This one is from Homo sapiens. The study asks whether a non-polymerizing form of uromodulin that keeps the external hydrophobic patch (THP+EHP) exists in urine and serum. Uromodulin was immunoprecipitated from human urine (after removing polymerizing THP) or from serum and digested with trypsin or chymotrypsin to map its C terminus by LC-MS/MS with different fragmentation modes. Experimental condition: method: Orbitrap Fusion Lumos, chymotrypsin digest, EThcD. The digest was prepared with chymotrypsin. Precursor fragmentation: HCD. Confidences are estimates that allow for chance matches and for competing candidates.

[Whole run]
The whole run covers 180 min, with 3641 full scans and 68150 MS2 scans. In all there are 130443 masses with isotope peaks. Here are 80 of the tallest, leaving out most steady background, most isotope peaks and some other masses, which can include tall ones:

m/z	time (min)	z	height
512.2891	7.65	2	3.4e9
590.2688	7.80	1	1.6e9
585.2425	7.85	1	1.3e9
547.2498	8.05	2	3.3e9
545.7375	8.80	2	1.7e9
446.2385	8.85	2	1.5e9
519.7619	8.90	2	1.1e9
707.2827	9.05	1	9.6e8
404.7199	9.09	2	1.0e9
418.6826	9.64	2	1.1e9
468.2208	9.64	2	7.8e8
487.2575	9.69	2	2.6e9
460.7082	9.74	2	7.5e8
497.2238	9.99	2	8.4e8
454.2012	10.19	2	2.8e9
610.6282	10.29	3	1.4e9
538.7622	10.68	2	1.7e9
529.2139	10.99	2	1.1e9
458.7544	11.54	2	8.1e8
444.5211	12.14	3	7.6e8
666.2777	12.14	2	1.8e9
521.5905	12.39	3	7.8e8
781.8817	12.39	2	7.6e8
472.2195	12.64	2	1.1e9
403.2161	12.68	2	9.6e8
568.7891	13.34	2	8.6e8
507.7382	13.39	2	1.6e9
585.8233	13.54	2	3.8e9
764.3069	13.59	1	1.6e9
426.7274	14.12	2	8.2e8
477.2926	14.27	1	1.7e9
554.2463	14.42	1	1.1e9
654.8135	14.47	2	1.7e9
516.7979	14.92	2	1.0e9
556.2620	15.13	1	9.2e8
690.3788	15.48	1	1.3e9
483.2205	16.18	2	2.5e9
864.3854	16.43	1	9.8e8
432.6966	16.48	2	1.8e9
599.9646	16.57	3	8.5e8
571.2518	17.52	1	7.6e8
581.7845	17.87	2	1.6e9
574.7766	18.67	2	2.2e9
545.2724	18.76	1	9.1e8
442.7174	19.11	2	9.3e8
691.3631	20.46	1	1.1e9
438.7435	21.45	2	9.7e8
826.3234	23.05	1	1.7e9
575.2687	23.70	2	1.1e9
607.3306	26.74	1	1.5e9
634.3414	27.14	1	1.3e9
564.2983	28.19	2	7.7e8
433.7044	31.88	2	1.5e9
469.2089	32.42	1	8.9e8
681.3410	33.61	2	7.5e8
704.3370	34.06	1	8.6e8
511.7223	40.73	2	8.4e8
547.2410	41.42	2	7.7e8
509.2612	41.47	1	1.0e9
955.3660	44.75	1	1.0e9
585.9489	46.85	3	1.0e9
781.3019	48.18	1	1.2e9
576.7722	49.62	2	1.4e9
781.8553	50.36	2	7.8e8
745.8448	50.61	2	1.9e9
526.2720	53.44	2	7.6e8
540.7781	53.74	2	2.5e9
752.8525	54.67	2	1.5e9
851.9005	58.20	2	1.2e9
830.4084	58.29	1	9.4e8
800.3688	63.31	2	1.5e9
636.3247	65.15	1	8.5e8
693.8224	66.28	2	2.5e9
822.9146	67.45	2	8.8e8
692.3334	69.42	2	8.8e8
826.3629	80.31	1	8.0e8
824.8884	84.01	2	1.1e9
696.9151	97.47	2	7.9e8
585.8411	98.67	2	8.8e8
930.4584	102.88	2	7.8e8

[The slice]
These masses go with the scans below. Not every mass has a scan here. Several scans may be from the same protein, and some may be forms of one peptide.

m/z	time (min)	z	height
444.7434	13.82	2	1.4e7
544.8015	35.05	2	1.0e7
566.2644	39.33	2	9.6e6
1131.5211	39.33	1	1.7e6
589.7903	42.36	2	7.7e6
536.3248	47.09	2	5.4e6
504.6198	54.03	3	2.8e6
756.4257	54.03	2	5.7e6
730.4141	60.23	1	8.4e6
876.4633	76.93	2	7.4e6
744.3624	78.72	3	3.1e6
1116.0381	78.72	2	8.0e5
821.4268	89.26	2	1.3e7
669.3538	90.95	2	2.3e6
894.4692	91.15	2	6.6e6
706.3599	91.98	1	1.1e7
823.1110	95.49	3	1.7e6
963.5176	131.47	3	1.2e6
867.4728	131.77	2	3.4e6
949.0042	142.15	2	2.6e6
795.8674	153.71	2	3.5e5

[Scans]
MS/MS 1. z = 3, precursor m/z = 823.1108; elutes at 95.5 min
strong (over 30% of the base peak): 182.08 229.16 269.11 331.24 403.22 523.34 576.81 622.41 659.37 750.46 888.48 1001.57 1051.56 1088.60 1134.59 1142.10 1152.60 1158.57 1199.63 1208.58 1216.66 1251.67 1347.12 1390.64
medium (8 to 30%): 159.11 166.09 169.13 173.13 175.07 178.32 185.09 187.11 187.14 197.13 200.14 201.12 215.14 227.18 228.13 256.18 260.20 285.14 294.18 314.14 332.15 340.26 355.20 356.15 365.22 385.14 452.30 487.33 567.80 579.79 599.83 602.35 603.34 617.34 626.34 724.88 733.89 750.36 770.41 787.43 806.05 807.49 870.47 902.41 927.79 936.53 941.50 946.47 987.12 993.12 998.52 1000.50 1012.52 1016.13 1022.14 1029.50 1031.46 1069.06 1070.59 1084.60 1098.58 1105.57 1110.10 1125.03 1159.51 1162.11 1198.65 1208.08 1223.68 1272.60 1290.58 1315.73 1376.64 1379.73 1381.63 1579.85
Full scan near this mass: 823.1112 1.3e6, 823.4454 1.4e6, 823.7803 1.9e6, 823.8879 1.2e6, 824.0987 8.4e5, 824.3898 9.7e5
Proposed sequence: RVPVAVQGEDTVQSLTQGDGVAKL
Certainty: 99%
Source protein: Complement C3 (C3, P01024)
Interpreted peaks:
888.48 → y9
1088.60 → y11
1216.66 → y12
1251.67 → b12
622.41 → b6
576.81 → b11++
750.46 → b7
659.37 → y7
1152.60 → b11
1134.59 → b11-H2O
1199.63 → y12-NH3
1051.56 → b10
1001.57 → y10
331.24 → y3
523.34 → b5
936.53 → b9
260.20 → y2
787.43 → y8
567.80 → b11-H2O++
617.34 → b12-H2O++
452.30 → b4
487.33 → y5
256.18 → b2
1379.73 → b13
200.14 → AK internal
197.13 → VP internal
733.89 → b14++
724.88 → b14-H2O++
1198.65 → y12-H2O
770.41 → y8-NH3
201.12 → TV internal
169.13 → VP-CO internal
599.83 → y12-H2O++
807.49 → b8
1069.06 → b21++
228.13 → VQ internal
215.14 → LT internal
1315.73 → y13
1070.59 → y11-H2O
173.13 → TV-CO internal
1579.85 → b15
187.14 → LT-CO internal
626.34 → b12++
1223.68 → a12
870.47 → y9-H2O
602.35 → y6

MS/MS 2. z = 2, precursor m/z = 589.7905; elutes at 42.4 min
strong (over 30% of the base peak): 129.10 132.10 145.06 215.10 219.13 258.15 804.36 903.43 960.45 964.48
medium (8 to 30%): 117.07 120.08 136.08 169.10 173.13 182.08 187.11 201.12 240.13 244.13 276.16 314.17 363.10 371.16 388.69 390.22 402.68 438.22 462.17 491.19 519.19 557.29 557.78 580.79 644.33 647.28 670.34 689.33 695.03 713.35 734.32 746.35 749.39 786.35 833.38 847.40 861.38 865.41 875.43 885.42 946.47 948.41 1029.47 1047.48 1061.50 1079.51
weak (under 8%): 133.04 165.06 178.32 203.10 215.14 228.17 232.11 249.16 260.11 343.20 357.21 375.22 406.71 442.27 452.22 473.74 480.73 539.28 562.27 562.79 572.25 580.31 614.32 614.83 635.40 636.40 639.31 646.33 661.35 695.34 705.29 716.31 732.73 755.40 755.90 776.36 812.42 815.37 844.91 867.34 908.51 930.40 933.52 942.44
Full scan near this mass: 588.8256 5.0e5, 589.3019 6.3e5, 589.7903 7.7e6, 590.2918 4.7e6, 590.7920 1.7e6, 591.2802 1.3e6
Proposed sequence: VDVKDSC[Carbamidomethyl]VGSL
Certainty: 99%
Source protein: Complement C3 (C3, P01024)
Interpreted peaks:
804.36 → b7
219.13 → y2
132.10 → y1
258.15 → y3-H2O
215.10 → b2
903.43 → b8
960.45 → b9
145.06 → GS internal
964.48 → y9
865.41 → y8
276.16 → y3
187.11 → a2
1079.51 → y10
201.12 → y2-H2O
402.68 → b7++
1047.48 → b10
1029.47 → b10-H2O
786.35 → b7-H2O
462.17 → DSC[Carbamidomethyl]V internal
557.29 → b5
580.79 → parent-H2O++
875.43 → a8
363.10 → DSC[Carbamidomethyl] internal
847.40 → y8-H2O
644.33 → b6
946.47 → y9-H2O
314.17 → b3
491.19 → KDSC[Carbamidomethyl] internal
244.13 → KD internal
885.42 → b8-H2O
117.07 → GS-CO internal
1061.50 → y10-H2O
942.44 → b9-H2O
133.04 → immonium C(cam)
228.17 → VK internal
375.22 → y4
232.11 → C[Carbamidomethyl]V-CO internal
480.73 → b9++
357.21 → y4-H2O
343.20 → DVK internal
776.36 → a7
260.11 → C[Carbamidomethyl]V internal
539.28 → b5-H2O
452.22 → b8++
442.27 → b4
473.74 → y9-H2O++

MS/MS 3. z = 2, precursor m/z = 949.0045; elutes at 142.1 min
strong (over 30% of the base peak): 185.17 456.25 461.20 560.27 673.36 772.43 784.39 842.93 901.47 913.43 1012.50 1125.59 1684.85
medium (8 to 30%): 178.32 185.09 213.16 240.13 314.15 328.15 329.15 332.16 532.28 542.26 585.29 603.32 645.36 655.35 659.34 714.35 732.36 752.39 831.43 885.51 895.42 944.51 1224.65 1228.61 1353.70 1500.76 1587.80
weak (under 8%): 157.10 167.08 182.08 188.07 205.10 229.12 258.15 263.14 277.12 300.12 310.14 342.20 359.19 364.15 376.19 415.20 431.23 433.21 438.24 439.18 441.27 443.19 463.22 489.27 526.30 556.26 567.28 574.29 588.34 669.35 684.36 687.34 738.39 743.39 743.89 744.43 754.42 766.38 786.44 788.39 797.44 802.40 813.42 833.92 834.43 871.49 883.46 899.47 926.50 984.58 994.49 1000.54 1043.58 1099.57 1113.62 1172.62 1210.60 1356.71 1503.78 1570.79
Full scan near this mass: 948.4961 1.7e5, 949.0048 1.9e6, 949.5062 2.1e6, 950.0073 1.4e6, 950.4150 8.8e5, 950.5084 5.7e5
Proposed sequence: VLPSFEVIVEPTEKFY
Certainty: 99%
Source protein: Complement C3 (C3, P01024)
Interpreted peaks:
784.39 → y6
560.27 → PSFEV internal
461.20 → PSFE internal
673.36 → b6
1125.59 → y9
772.43 → b7
1012.50 → y8
185.17 → a2
842.93 → y14++
456.25 → PTEK internal
913.43 → y7
1684.85 → y14
1224.65 → y10
895.42 → y7-H2O
1353.70 → y11
603.32 → PTEKF internal
213.16 → b2
314.15 → PSF-H2O internal
185.09 → PS internal
1500.76 → y12
329.15 → y2
1587.80 → y13
332.16 → PSF internal
885.51 → b8
655.35 → b6-H2O
240.13 → EK-H2O internal
645.36 → a6
328.15 → EPT internal
376.19 → FEV internal
766.38 → y6-H2O
754.42 → b7-H2O
277.12 → FE internal
744.43 → a7
310.14 → EPT-H2O internal
157.10 → PS-CO internal
167.08 → PS-H2O internal
182.08 → y1
258.15 → EK internal
834.43 → y14-H2O++ M+1
229.12 → EV internal
984.58 → b9
687.34 → y5
463.22 → SFEV internal
526.30 → b5-H2O
441.27 → EVIV internal
342.20 → EVI internal
364.15 → SFE internal
1113.62 → b10
489.27 → FEVI internal
359.19 → TEK internal
833.92 → y14-H2O++
899.47 → y15++
994.49 → y8-H2O

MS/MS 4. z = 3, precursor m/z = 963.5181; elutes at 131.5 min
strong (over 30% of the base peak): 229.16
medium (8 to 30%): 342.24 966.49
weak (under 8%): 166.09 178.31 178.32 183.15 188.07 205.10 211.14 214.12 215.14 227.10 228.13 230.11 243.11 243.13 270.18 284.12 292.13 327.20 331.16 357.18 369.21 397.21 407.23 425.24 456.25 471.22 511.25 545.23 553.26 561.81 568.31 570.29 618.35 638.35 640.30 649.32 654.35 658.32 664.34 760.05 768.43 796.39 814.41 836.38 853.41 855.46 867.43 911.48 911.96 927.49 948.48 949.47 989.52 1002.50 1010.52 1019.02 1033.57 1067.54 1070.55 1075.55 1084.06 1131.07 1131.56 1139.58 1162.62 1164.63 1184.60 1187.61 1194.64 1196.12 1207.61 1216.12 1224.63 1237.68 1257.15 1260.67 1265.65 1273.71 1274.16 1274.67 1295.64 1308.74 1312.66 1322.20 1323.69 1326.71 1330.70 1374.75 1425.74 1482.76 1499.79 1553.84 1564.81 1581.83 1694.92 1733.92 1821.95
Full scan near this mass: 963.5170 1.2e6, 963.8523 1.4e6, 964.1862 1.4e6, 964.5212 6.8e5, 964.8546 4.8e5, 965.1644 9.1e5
Proposed sequence: VNIENPEGIPVKQDSLSSQNQLGVLPL
Certainty: 99%
Source protein: Complement C3 (C3, P01024)
Interpreted peaks:
229.16 → y2
966.49 → b9
342.24 → y3
214.12 → b2
1581.83 → y15-NH3
1274.67 → b24++ M+1
1224.63 → b23++
570.29 → b5
1139.58 → b21++
949.47 → b9-NH3
1216.12 → b23-NH3++
456.25 → b4
1274.16 → b24++
853.41 → b8
1131.56 → b21-NH3++ M+1
327.20 → b3
1196.12 → b22++
211.14 → y2-H2O
1265.65 → b24-NH3++
357.18 → NIE internal
397.21 → PEGI internal
1733.92 → b16
1187.61 → b22-NH3++
553.26 → b5-NH3
855.46 → y16-NH3++
1131.07 → b21-NH3++
243.11 → QN internal
1075.55 → b20++
1322.20 → b25-NH3++
836.38 → b8-NH3
471.22 → NIEN internal
228.13 → NI internal
796.39 → b7
284.12 → PEG internal
1162.62 → b11
1330.70 → b25++
568.31 → PVKQD internal
227.10 → PE internal
270.18 → LGV internal
243.13 → IE internal
948.48 → b9-H2O
215.14 → IE-CO internal

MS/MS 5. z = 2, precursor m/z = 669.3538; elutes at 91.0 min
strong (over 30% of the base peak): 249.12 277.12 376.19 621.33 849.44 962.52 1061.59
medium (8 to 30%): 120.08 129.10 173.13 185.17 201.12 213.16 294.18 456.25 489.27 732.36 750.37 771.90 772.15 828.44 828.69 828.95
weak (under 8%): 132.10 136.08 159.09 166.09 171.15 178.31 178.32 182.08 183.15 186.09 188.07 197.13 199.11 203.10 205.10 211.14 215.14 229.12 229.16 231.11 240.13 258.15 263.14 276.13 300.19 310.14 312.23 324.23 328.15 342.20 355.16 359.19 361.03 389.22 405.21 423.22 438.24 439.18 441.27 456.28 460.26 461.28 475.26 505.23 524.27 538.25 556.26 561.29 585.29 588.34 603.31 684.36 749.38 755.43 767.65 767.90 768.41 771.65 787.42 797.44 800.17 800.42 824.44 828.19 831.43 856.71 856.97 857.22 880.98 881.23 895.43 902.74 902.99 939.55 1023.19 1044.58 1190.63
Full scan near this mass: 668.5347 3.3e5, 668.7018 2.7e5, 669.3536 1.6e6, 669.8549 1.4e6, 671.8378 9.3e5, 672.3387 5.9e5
Proposed sequence: FEVIVEPTEKF
Certainty: 99%
Source protein: Complement C3 (C3, P01024)
Interpreted peaks:
277.12 → b2
621.33 → y5
249.12 → a2
849.44 → y7
962.52 → y8
376.19 → b3
1061.59 → y9
120.08 → immonium F
456.25 → PTEK internal
750.37 → y6
732.36 → y6-H2O
185.17 → VI-CO internal
201.12 → EV-CO internal
213.16 → VI internal
294.18 → y2
489.27 → b4
328.15 → EPT internal
229.12 → EV internal
310.14 → EPT-H2O internal
240.13 → EK-H2O internal
166.09 → y1
461.28 → a4
1190.63 → y10
342.20 → EVI internal
423.22 → y3
603.31 → y5-H2O
441.27 → EVIV internal
524.27 → y4
258.15 → EK internal
312.23 → VIV internal
405.21 → y3-H2O
199.11 → PT internal
831.43 → y7-H2O
588.34 → b5
359.19 → TEK internal

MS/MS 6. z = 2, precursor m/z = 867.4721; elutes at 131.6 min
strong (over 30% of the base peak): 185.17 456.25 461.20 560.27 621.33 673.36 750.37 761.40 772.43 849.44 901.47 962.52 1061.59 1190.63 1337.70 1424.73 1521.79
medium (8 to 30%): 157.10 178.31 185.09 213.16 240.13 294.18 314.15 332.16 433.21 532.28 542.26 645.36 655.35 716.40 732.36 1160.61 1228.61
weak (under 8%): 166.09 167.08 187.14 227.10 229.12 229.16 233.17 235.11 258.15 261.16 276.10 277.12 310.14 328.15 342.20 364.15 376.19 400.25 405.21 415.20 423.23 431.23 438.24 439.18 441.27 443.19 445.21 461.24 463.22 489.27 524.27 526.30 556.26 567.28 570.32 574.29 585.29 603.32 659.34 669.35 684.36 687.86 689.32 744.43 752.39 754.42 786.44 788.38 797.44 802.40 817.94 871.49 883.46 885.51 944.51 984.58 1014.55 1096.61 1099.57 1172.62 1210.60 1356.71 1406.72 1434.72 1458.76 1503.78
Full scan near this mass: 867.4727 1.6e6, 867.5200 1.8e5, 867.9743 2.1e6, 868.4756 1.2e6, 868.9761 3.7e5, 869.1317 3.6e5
Relative to scan 3, this peptide measures about 163.06 Da lighter. Shared peaks include scan 3's b2, b6, b7, b8 and b9. Shifted by that mass: scan 3's y2 to 166.09 (y1 here), y5 to 524.27 (y4 here), y6 to 621.33 (y5 here), y7 to 750.37 (y6 here), y8 to 849.44 (y7 here).
Proposed sequence: VLPSFEVIVEPTEKF
Certainty: 99%
Source protein: Complement C3 (C3, P01024)
Interpreted peaks:
621.33 → y5
962.52 → y8
761.40 → y13++
560.27 → PSFEV internal
849.44 → y7
461.20 → PSFE internal
1061.59 → y9
1521.79 → y13
673.36 → b6
185.17 → a2
750.37 → y6
1190.63 → y10
772.43 → b7
1337.70 → y11
456.25 → PTEK internal
1424.73 → y12
732.36 → y6-H2O
185.09 → PS internal
213.16 → b2
314.15 → PSF-H2O internal
294.18 → y2
332.16 → PSF internal
157.10 → PS-CO internal
240.13 → EK-H2O internal
645.36 → a6
655.35 → b6-H2O
277.12 → FE internal
376.19 → FEV internal
603.32 → y5-H2O
328.15 → EPT internal
752.39 → y13-H2O++
423.23 → y3
817.94 → y14++
167.08 → PS-H2O internal
885.51 → b8
754.42 → b7-H2O
744.43 → a7
166.09 → y1
310.14 → EPT-H2O internal
364.15 → SFE internal
1172.62 → y10-H2O
463.22 → SFEV internal
944.51 → y8-H2O
441.27 → EVIV internal
1406.72 → y12-H2O
524.27 → y4
258.15 → EK internal
342.20 → EVI internal
489.27 → FEVI internal
984.58 → b9
526.30 → b5-H2O
229.12 → EV internal
235.11 → SF internal
405.21 → y3-H2O
1503.78 → y13-H2O
227.10 → EP internal

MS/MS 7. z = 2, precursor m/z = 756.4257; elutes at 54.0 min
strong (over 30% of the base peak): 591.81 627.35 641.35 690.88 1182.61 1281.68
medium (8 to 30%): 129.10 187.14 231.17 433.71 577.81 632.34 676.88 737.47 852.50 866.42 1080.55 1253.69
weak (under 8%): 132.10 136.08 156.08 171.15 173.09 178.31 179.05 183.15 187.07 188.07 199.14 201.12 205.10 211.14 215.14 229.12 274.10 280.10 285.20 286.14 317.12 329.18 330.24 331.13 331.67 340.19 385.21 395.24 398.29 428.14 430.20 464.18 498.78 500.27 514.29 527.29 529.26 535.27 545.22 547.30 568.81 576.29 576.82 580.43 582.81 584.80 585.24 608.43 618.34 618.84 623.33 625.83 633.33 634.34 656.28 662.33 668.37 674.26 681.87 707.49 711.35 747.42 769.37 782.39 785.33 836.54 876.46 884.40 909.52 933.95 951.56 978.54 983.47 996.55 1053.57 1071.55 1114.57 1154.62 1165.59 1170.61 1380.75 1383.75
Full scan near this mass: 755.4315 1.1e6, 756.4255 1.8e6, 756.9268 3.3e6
Proposed sequence: KRIPIEDGSGEVVL
Certainty: 99%
Source protein: Complement C3 (C3, P01024)
Interpreted peaks:
641.35 → b12++
591.81 → b11++
690.88 → b13++
1182.61 → b11
1281.68 → b12
231.17 → y2
852.50 → b7
632.34 → b12-H2O++
1253.69 → a12
737.47 → b6
608.43 → b5
582.81 → b11-H2O++
199.14 → VV internal
681.87 → b13-H2O++
398.29 → b3
1053.57 → b10
286.14 → GEV internal
747.42 → parent-H2O++
183.15 → IP-CO internal
527.29 → b10++
996.55 → b9
909.52 → b8
211.14 → IP internal
285.20 → b2
171.15 → VV-CO internal
132.10 → y1
1380.75 → b13
331.13 → GSGE internal
187.07 → GE internal
498.78 → b9++
229.12 → EV internal
1154.62 → a11
580.43 → a5
201.12 → EV-CO internal
340.19 → PIE internal
1114.57 → y11
1383.75 → y13
978.54 → b9-H2O
1165.59 → b11-NH3
274.10 → SGE internal
330.24 → y3
385.21 → GEVV internal

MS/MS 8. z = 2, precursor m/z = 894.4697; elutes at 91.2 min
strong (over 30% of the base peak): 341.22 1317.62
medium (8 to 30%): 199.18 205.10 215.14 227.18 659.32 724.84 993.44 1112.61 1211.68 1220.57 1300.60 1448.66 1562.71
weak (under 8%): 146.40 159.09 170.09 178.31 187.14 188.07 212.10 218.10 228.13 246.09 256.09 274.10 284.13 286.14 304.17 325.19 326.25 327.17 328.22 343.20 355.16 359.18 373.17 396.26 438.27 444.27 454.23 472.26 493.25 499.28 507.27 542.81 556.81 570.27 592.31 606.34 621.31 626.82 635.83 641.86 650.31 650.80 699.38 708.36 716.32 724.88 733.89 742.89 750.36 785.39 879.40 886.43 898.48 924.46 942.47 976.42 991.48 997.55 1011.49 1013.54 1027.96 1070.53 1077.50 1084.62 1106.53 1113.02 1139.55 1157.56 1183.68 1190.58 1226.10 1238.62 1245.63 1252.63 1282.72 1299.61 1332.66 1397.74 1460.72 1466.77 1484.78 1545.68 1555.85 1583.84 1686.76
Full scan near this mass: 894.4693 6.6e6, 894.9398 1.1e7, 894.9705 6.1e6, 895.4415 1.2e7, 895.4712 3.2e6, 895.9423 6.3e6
Proposed sequence: TLIGASGQREVVADSVW
Certainty: 99%
Source protein: Complement C3 (C3, P01024)
Interpreted peaks:
1211.68 → b12
1112.61 → b11
215.14 → b2
205.10 → y1
556.81 → b11++
1282.72 → b13
1397.74 → b14
187.14 → a2
733.89 → b15-H2O++
1484.78 → b15
606.34 → b12++
304.17 → y2
1466.77 → b15-H2O
1460.72 → y14
1583.84 → b16
1013.54 → b10
1332.66 → y12
507.27 → b10++
256.09 → ADS-H2O internal
373.17 → VADS internal
699.38 → b14++
328.22 → b3
742.89 → b15++
1183.68 → a12
274.10 → ADS internal
886.43 → y8-H2O
1084.62 → a11
641.86 → b13++
438.27 → b5-H2O
1245.63 → y11
1555.85 → a16
159.09 → immonium W
286.14 → VAD internal

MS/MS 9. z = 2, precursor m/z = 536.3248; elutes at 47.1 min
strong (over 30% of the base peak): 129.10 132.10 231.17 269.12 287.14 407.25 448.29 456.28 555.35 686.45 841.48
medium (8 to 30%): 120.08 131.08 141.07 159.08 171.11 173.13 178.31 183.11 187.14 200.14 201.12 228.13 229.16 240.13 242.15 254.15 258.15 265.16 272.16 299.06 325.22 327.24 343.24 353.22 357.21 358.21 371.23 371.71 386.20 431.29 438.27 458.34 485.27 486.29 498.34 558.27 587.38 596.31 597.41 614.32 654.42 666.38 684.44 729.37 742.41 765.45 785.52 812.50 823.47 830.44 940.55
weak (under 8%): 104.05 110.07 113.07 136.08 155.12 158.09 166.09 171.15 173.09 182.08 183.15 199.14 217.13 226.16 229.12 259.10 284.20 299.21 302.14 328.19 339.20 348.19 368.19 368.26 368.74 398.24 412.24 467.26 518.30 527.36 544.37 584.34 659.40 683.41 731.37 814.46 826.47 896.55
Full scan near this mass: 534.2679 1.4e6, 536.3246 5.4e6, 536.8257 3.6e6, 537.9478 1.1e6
Proposed sequence: GTQVVEKVVL
Certainty: 99%
Source protein: Complement C3 (C3, P01024)
Interpreted peaks:
841.48 → b8
456.28 → VVEK internal
132.10 → y1
269.12 → b3-H2O
686.45 → y6
287.14 → b3
231.17 → y2
448.29 → y8-H2O++
386.20 → b4
141.07 → b2-H2O
357.21 → VEK internal
587.38 → y5
485.27 → b5
940.55 → b9
614.32 → b6
742.41 → b7
785.52 → y7
823.47 → b8-H2O
159.08 → b2
458.34 → y4
131.08 → a2
327.24 → KVV internal
371.71 → b7++
596.31 → b6-H2O
358.21 → a4
412.24 → b8-H2O++
467.26 → b5-H2O
368.19 → b4-H2O
896.55 → y8-NH3
339.20 → VEK-H2O internal
328.19 → VVE internal

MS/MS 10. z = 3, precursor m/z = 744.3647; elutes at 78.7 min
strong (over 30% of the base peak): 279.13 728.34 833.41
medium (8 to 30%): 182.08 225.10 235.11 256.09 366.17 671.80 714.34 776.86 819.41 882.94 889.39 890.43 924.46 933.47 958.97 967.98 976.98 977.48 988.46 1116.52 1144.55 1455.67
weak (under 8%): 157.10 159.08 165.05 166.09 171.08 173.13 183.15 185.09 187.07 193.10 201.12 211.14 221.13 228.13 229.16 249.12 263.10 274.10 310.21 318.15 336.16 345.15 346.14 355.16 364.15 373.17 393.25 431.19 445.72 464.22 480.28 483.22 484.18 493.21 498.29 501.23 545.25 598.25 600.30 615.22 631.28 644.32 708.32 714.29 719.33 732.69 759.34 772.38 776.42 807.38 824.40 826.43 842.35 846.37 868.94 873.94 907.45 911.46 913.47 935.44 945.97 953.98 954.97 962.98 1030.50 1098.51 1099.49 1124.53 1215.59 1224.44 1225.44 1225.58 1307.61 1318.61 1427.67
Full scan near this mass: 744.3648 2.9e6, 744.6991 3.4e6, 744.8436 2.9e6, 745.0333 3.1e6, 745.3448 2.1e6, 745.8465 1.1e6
Proposed sequence: HSGSDMVQAERSGIPIVTSPY
Certainty: 99%
Source protein: Complement C3 (C3, P01024)
Interpreted peaks:
279.13 → y2
728.34 → b14++
833.41 → b16++
882.94 → b17++
977.48 → b19++ M+1
967.98 → b19-H2O++
976.98 → b19++
1455.67 → b14
924.46 → b18-H2O++
366.17 → y3
933.47 → b18++
776.86 → b15++
671.80 → b13++
182.08 → y1
225.10 → b2
211.14 → IP internal
719.33 → b14-H2O++
824.40 → b16-H2O++
776.42 → y7
484.18 → b5
714.29 → b7
310.21 → PIV internal
183.15 → IP-CO internal
498.29 → PIVTS internal
185.09 → SP internal
173.13 → VT-CO internal
873.94 → b17-H2O++
201.12 → VT internal
615.22 → b6
157.10 → SP-CO internal
842.35 → b8
228.13 → VQ internal
1427.67 → a14

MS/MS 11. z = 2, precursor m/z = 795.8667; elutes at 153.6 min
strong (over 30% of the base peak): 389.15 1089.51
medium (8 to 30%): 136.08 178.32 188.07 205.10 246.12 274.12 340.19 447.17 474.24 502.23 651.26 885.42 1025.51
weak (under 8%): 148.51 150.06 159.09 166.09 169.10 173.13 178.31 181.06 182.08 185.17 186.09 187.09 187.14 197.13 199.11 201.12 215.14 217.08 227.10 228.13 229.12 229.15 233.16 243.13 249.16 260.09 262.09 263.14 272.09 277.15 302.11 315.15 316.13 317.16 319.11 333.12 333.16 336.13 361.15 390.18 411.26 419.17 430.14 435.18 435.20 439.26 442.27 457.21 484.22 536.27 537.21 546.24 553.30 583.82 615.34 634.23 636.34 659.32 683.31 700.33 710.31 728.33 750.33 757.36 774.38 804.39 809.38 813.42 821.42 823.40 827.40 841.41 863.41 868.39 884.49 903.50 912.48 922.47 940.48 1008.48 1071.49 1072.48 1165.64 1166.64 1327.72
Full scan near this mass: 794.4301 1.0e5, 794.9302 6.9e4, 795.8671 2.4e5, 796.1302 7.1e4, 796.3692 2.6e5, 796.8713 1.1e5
Proposed sequence: SWDIPELVNM[Oxidation]GQW
Certainty: 99%
Source protein: Complement C3 (C3, P01024)
Interpreted peaks:
389.15 → b3
1089.51 → y9
274.12 → b2
651.26 → y5
447.17 → NM[Oxidation]GQ internal
340.19 → IPE internal
205.10 → y1
246.12 → a2
474.24 → a4
1025.51 → y9-CH4SO
502.23 → b4
439.26 → PELV internal
262.09 → NM[Oxidation] internal
700.33 → a6
1072.48 → y9-NH3
302.11 → WD internal
159.09 → immonium W
728.33 → b6
201.12 → DI-CO internal
750.33 → y6
863.41 → y7
186.09 → GQ internal
227.10 → PE internal
316.13 → y2-NH3
333.12 → M[Oxidation]GQ internal
553.30 → PELVN internal
634.23 → y5-NH3
333.16 → y2
315.15 → y2-H2O
187.09 → y1-H2O
823.40 → b7-H2O
841.41 → b7
940.48 → b8
390.18 → y3
537.21 → y4
813.42 → a7
229.12 → DI internal
912.48 → a8
215.14 → EL-CO internal
319.11 → NM[Oxidation]G internal
361.15 → a3
484.22 → b4-H2O
243.13 → EL internal
922.47 → b8-H2O
710.31 → b6-H2O
1071.49 → y9-H2O
199.11 → PE-CO internal

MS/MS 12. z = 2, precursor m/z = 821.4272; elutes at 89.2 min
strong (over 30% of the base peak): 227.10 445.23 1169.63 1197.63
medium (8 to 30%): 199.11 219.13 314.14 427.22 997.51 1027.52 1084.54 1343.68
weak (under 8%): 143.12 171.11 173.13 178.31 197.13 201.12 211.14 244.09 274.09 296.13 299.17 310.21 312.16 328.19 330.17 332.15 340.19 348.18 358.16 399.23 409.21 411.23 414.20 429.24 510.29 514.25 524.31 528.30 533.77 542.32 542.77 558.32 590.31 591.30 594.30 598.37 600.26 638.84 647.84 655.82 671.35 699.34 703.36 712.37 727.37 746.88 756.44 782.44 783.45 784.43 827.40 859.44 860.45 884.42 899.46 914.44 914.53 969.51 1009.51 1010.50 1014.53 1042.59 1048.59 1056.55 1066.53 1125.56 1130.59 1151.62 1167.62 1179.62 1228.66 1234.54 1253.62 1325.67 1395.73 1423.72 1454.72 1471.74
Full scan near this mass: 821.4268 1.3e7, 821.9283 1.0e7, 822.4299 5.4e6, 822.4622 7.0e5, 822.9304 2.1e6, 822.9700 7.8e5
Proposed sequence: GIQDGEQRISLPESL
Certainty: 99%
Source protein: Complement C3 (C3, P01024)
Interpreted peaks:
1197.63 → b11
445.23 → y4
227.10 → PE internal
1169.63 → a11
314.14 → PES internal
1084.54 → b10
427.22 → y4-H2O
1343.68 → y12
219.13 → y2
199.11 → PE-CO internal
997.51 → b9
1228.66 → y11
143.12 → a2
558.32 → y5
884.42 → b8
1423.72 → b13
1042.59 → y9
1179.62 → b11-H2O
244.09 → QD internal
969.51 → a9
171.11 → b2
914.53 → y8
296.13 → PES-H2O internal
299.17 → b3
1066.53 → b10-H2O
348.18 → y3
330.17 → y3-H2O
201.12 → y2-H2O
727.37 → y13-H2O++
1471.74 → y13
1056.55 → a10
647.84 → b12++
542.77 → b10++
340.19 → LPE internal
414.20 → b4
533.77 → b10-H2O++
703.36 → b13-H2O++
638.84 → b12-H2O++
1454.72 → y13-NH3
590.31 → b11-H2O++
746.88 → b14-H2O++
600.26 → b6
712.37 → b13++
1325.67 → y12-H2O
1395.73 → a13
211.14 → LP internal

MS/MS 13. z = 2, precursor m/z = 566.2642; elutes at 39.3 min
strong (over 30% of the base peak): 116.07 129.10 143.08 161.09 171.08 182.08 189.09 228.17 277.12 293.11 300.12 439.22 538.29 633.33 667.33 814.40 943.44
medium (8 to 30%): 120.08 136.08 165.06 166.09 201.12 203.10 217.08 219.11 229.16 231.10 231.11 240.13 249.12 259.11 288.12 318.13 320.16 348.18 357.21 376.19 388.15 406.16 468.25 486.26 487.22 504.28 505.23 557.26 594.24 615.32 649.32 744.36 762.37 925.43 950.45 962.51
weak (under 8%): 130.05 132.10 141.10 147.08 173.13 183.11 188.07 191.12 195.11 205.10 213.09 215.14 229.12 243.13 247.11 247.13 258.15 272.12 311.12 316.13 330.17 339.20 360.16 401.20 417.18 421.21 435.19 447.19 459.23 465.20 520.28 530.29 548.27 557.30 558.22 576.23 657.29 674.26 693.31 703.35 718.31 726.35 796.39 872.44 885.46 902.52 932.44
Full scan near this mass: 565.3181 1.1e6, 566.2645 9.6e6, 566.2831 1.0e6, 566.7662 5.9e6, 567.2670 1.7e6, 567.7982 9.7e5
Proposed sequence: STEFEVKEY
Certainty: 99%
Source protein: Complement C3 (C3, P01024)
Interpreted peaks:
439.22 → y3
171.08 → b2-H2O
814.40 → y6
189.09 → b2
300.12 → b3-H2O
161.09 → a2
538.29 → y4
943.44 → y7
182.08 → y1
667.33 → y5
293.11 → y2-H2O
228.17 → VK internal
277.12 → EF internal
136.08 → immonium Y
406.16 → EFE internal
318.13 → b3
388.15 → EFE-H2O internal
357.21 → EVK internal
649.32 → y5-H2O
376.19 → FEV internal
249.12 → EF-CO internal
925.43 → y7-H2O
120.08 → immonium F
486.26 → EVKE internal
259.11 → EF-H2O internal
231.10 → TE internal
950.45 → b8
240.13 → KE-H2O internal
201.12 → EV-CO internal
505.23 → EFEV internal
557.26 → parent-H2O++
203.10 → TE-CO internal
594.24 → b5
504.28 → FEVK internal
213.09 → TE-H2O internal
311.12 → y2
339.20 → EVK-H2O internal
576.23 → b5-H2O
796.39 → y6-H2O
258.15 → KE internal
465.20 → b4
932.44 → b8-H2O
447.19 → b4-H2O
520.28 → y4-H2O
229.12 → EV internal
693.31 → b6
421.21 → y3-H2O

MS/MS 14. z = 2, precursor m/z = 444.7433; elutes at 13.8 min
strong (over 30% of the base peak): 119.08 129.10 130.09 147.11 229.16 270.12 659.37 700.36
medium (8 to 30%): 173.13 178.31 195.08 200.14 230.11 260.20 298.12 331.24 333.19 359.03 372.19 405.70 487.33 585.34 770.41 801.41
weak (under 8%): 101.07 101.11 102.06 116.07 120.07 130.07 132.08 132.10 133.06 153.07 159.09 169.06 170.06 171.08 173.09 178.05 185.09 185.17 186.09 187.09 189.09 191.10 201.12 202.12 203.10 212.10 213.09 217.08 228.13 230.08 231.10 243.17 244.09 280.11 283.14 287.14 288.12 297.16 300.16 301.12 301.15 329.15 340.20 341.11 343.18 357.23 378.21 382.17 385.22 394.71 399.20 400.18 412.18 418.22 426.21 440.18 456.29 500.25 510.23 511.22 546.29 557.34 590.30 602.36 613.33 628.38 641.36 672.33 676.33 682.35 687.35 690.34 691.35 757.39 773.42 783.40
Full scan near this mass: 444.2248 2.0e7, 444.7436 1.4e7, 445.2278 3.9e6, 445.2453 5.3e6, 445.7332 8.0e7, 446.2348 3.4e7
Compared with scan 1, the neutral mass is about 1578.84 Da lighter. Recurring here: scan 1's y2, y3, y5, y6 and y7.
Proposed sequence: TQGDGVAKL
Certainty: 95%
Source protein: Complement C3 (C3, P01024)
Interpreted peaks:
659.37 → y7
230.11 → b2
260.20 → y2
331.24 → y3
487.33 → y5
770.41 → y8-NH3
385.22 → y8-H2O++
212.10 → b2-H2O
132.10 → y1
213.09 → b2-NH3
757.39 → b8
641.36 → y7-H2O
602.36 → y6
202.12 → a2
101.11 → immonium K
101.07 → immonium Q
243.17 → y2-NH3
287.14 → b3

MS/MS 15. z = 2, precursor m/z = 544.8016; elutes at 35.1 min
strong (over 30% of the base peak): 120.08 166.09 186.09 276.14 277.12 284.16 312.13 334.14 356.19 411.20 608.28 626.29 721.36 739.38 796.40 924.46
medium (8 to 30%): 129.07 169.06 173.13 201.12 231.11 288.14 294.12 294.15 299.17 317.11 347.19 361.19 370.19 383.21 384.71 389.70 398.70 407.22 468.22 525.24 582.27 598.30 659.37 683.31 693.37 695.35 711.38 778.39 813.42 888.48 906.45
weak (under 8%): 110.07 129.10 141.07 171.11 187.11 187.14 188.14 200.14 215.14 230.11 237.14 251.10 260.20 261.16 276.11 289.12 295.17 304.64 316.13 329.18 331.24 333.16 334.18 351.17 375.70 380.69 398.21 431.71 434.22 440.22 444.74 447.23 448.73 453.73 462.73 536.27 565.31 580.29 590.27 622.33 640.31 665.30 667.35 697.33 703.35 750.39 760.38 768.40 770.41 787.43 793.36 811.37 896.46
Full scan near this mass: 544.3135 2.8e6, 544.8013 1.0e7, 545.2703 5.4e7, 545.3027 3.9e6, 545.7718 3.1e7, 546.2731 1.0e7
Proposed sequence: SLTQGDGVAKL
Certainty: 35%
Source protein: Complement C3 (C3, P01024), if the peptide is right
Interpreted peaks:
284.16 → b3-H2O
173.13 → a2
888.48 → y9
659.37 → y7
201.12 → b2
260.20 → y2
331.24 → y3
770.41 → y8-NH3
787.43 → y8
444.74 → y9++

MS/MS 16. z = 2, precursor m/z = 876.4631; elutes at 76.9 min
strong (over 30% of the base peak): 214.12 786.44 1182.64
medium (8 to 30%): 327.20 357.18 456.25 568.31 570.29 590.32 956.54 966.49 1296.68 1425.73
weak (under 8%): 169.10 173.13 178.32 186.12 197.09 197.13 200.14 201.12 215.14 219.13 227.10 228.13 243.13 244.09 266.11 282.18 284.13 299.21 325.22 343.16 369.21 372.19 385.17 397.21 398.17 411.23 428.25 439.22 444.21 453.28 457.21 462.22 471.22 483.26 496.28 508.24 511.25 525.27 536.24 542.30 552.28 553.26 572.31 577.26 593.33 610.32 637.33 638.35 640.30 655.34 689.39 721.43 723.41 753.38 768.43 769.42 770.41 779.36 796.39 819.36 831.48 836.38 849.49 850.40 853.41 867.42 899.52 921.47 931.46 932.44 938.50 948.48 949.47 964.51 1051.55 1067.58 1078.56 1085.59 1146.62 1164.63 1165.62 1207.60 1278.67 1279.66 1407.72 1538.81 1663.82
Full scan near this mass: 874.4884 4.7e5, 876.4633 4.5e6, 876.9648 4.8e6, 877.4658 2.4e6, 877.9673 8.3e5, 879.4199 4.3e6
Against scan 4, this peptide measures about 1136.62 Da lighter. The peaks in common include that scan's b2, b3, b4, b5, b7, b8 and b9.
Proposed sequence: VNIENPEGIPVKQDSL
Certainty: 99%
Source protein: Complement C3 (C3, P01024)
Interpreted peaks:
786.44 → y7
1182.64 → y11
214.12 → b2
590.32 → y5
1296.68 → y12
327.20 → b3
966.49 → b9
357.18 → NIE internal
568.31 → PVKQD internal
956.54 → y9
1425.73 → y13
570.29 → b5
456.25 → b4
768.43 → y7-H2O
325.22 → PVK internal
949.47 → b9-NH3
655.34 → PVKQDS internal
553.26 → b5-NH3
453.28 → PVKQ internal
836.38 → b8-NH3
853.41 → b8
397.21 → PEGI internal
899.52 → y8
228.13 → NI internal
243.13 → IE internal
471.22 → NIEN internal
284.13 → PEG internal
1085.59 → y10
779.36 → b7-NH3
244.09 → EN internal
1164.63 → y11-H2O
1538.81 → y14
462.22 → y4
197.09 → b2-NH3
769.42 → y7-NH3
266.11 → PEG-H2O internal
200.14 → NI-CO internal
428.25 → a4
439.22 → b4-NH3
1165.62 → y11-NH3
444.21 → y4-H2O
1407.72 → y13-H2O
219.13 → y2
1279.66 → y12-NH3
948.48 → b9-H2O
542.30 → a5
398.17 → NPEG internal
227.10 → PE internal
197.13 → PV internal
938.50 → a9
593.33 → PEGIPV internal
299.21 → a3
689.39 → y6
372.19 → KQD internal
186.12 → a2
201.12 → y2-H2O
572.31 → y5-H2O
796.39 → b7
552.28 → b5-H2O
1067.58 → y10-H2O
215.14 → IE-CO internal
1278.67 → y12-H2O

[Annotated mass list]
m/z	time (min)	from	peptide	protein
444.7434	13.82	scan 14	TQGDGVAKL	C3
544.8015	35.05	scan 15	SLTQGDGVAKL (only a guess)	C3, if the peptide is right
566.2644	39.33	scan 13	STEFEVKEY	C3
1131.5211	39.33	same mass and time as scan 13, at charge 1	STEFEVKEY	C3
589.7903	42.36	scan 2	VDVKDSC[Carbamidomethyl]VGSL	C3
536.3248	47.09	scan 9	GTQVVEKVVL	C3
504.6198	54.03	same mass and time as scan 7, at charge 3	KRIPIEDGSGEVVL	C3
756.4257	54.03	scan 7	KRIPIEDGSGEVVL	C3
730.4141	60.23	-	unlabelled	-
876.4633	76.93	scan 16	VNIENPEGIPVKQDSL	C3
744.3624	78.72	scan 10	HSGSDMVQAERSGIPIVTSPY	C3
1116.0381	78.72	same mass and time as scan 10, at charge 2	HSGSDMVQAERSGIPIVTSPY	C3
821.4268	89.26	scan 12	GIQDGEQRISLPESL	C3
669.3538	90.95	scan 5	FEVIVEPTEKF	C3
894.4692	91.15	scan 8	TLIGASGQREVVADSVW	C3
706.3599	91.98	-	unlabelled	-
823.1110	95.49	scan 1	RVPVAVQGEDTVQSLTQGDGVAKL	C3
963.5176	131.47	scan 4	VNIENPEGIPVKQDSLSSQNQLGVLPL	C3
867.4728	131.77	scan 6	VLPSFEVIVEPTEKF	C3
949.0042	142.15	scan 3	VLPSFEVIVEPTEKFY	C3
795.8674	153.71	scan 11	SWDIPELVNM[Oxidation]GQW	C3

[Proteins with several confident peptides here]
- Scans 1, 2, 3, 4, 5, 6, 7, 8, 9, 10, 11, 12, 13, 14 and 16: 15 peptides of Complement C3 (C3, P01024). These scans cover residues 113-122, 165-204, 219-243, 274-302, 333-353, 386-409 and 536-563 of its 1663 residues. Scan 15 may belong here too.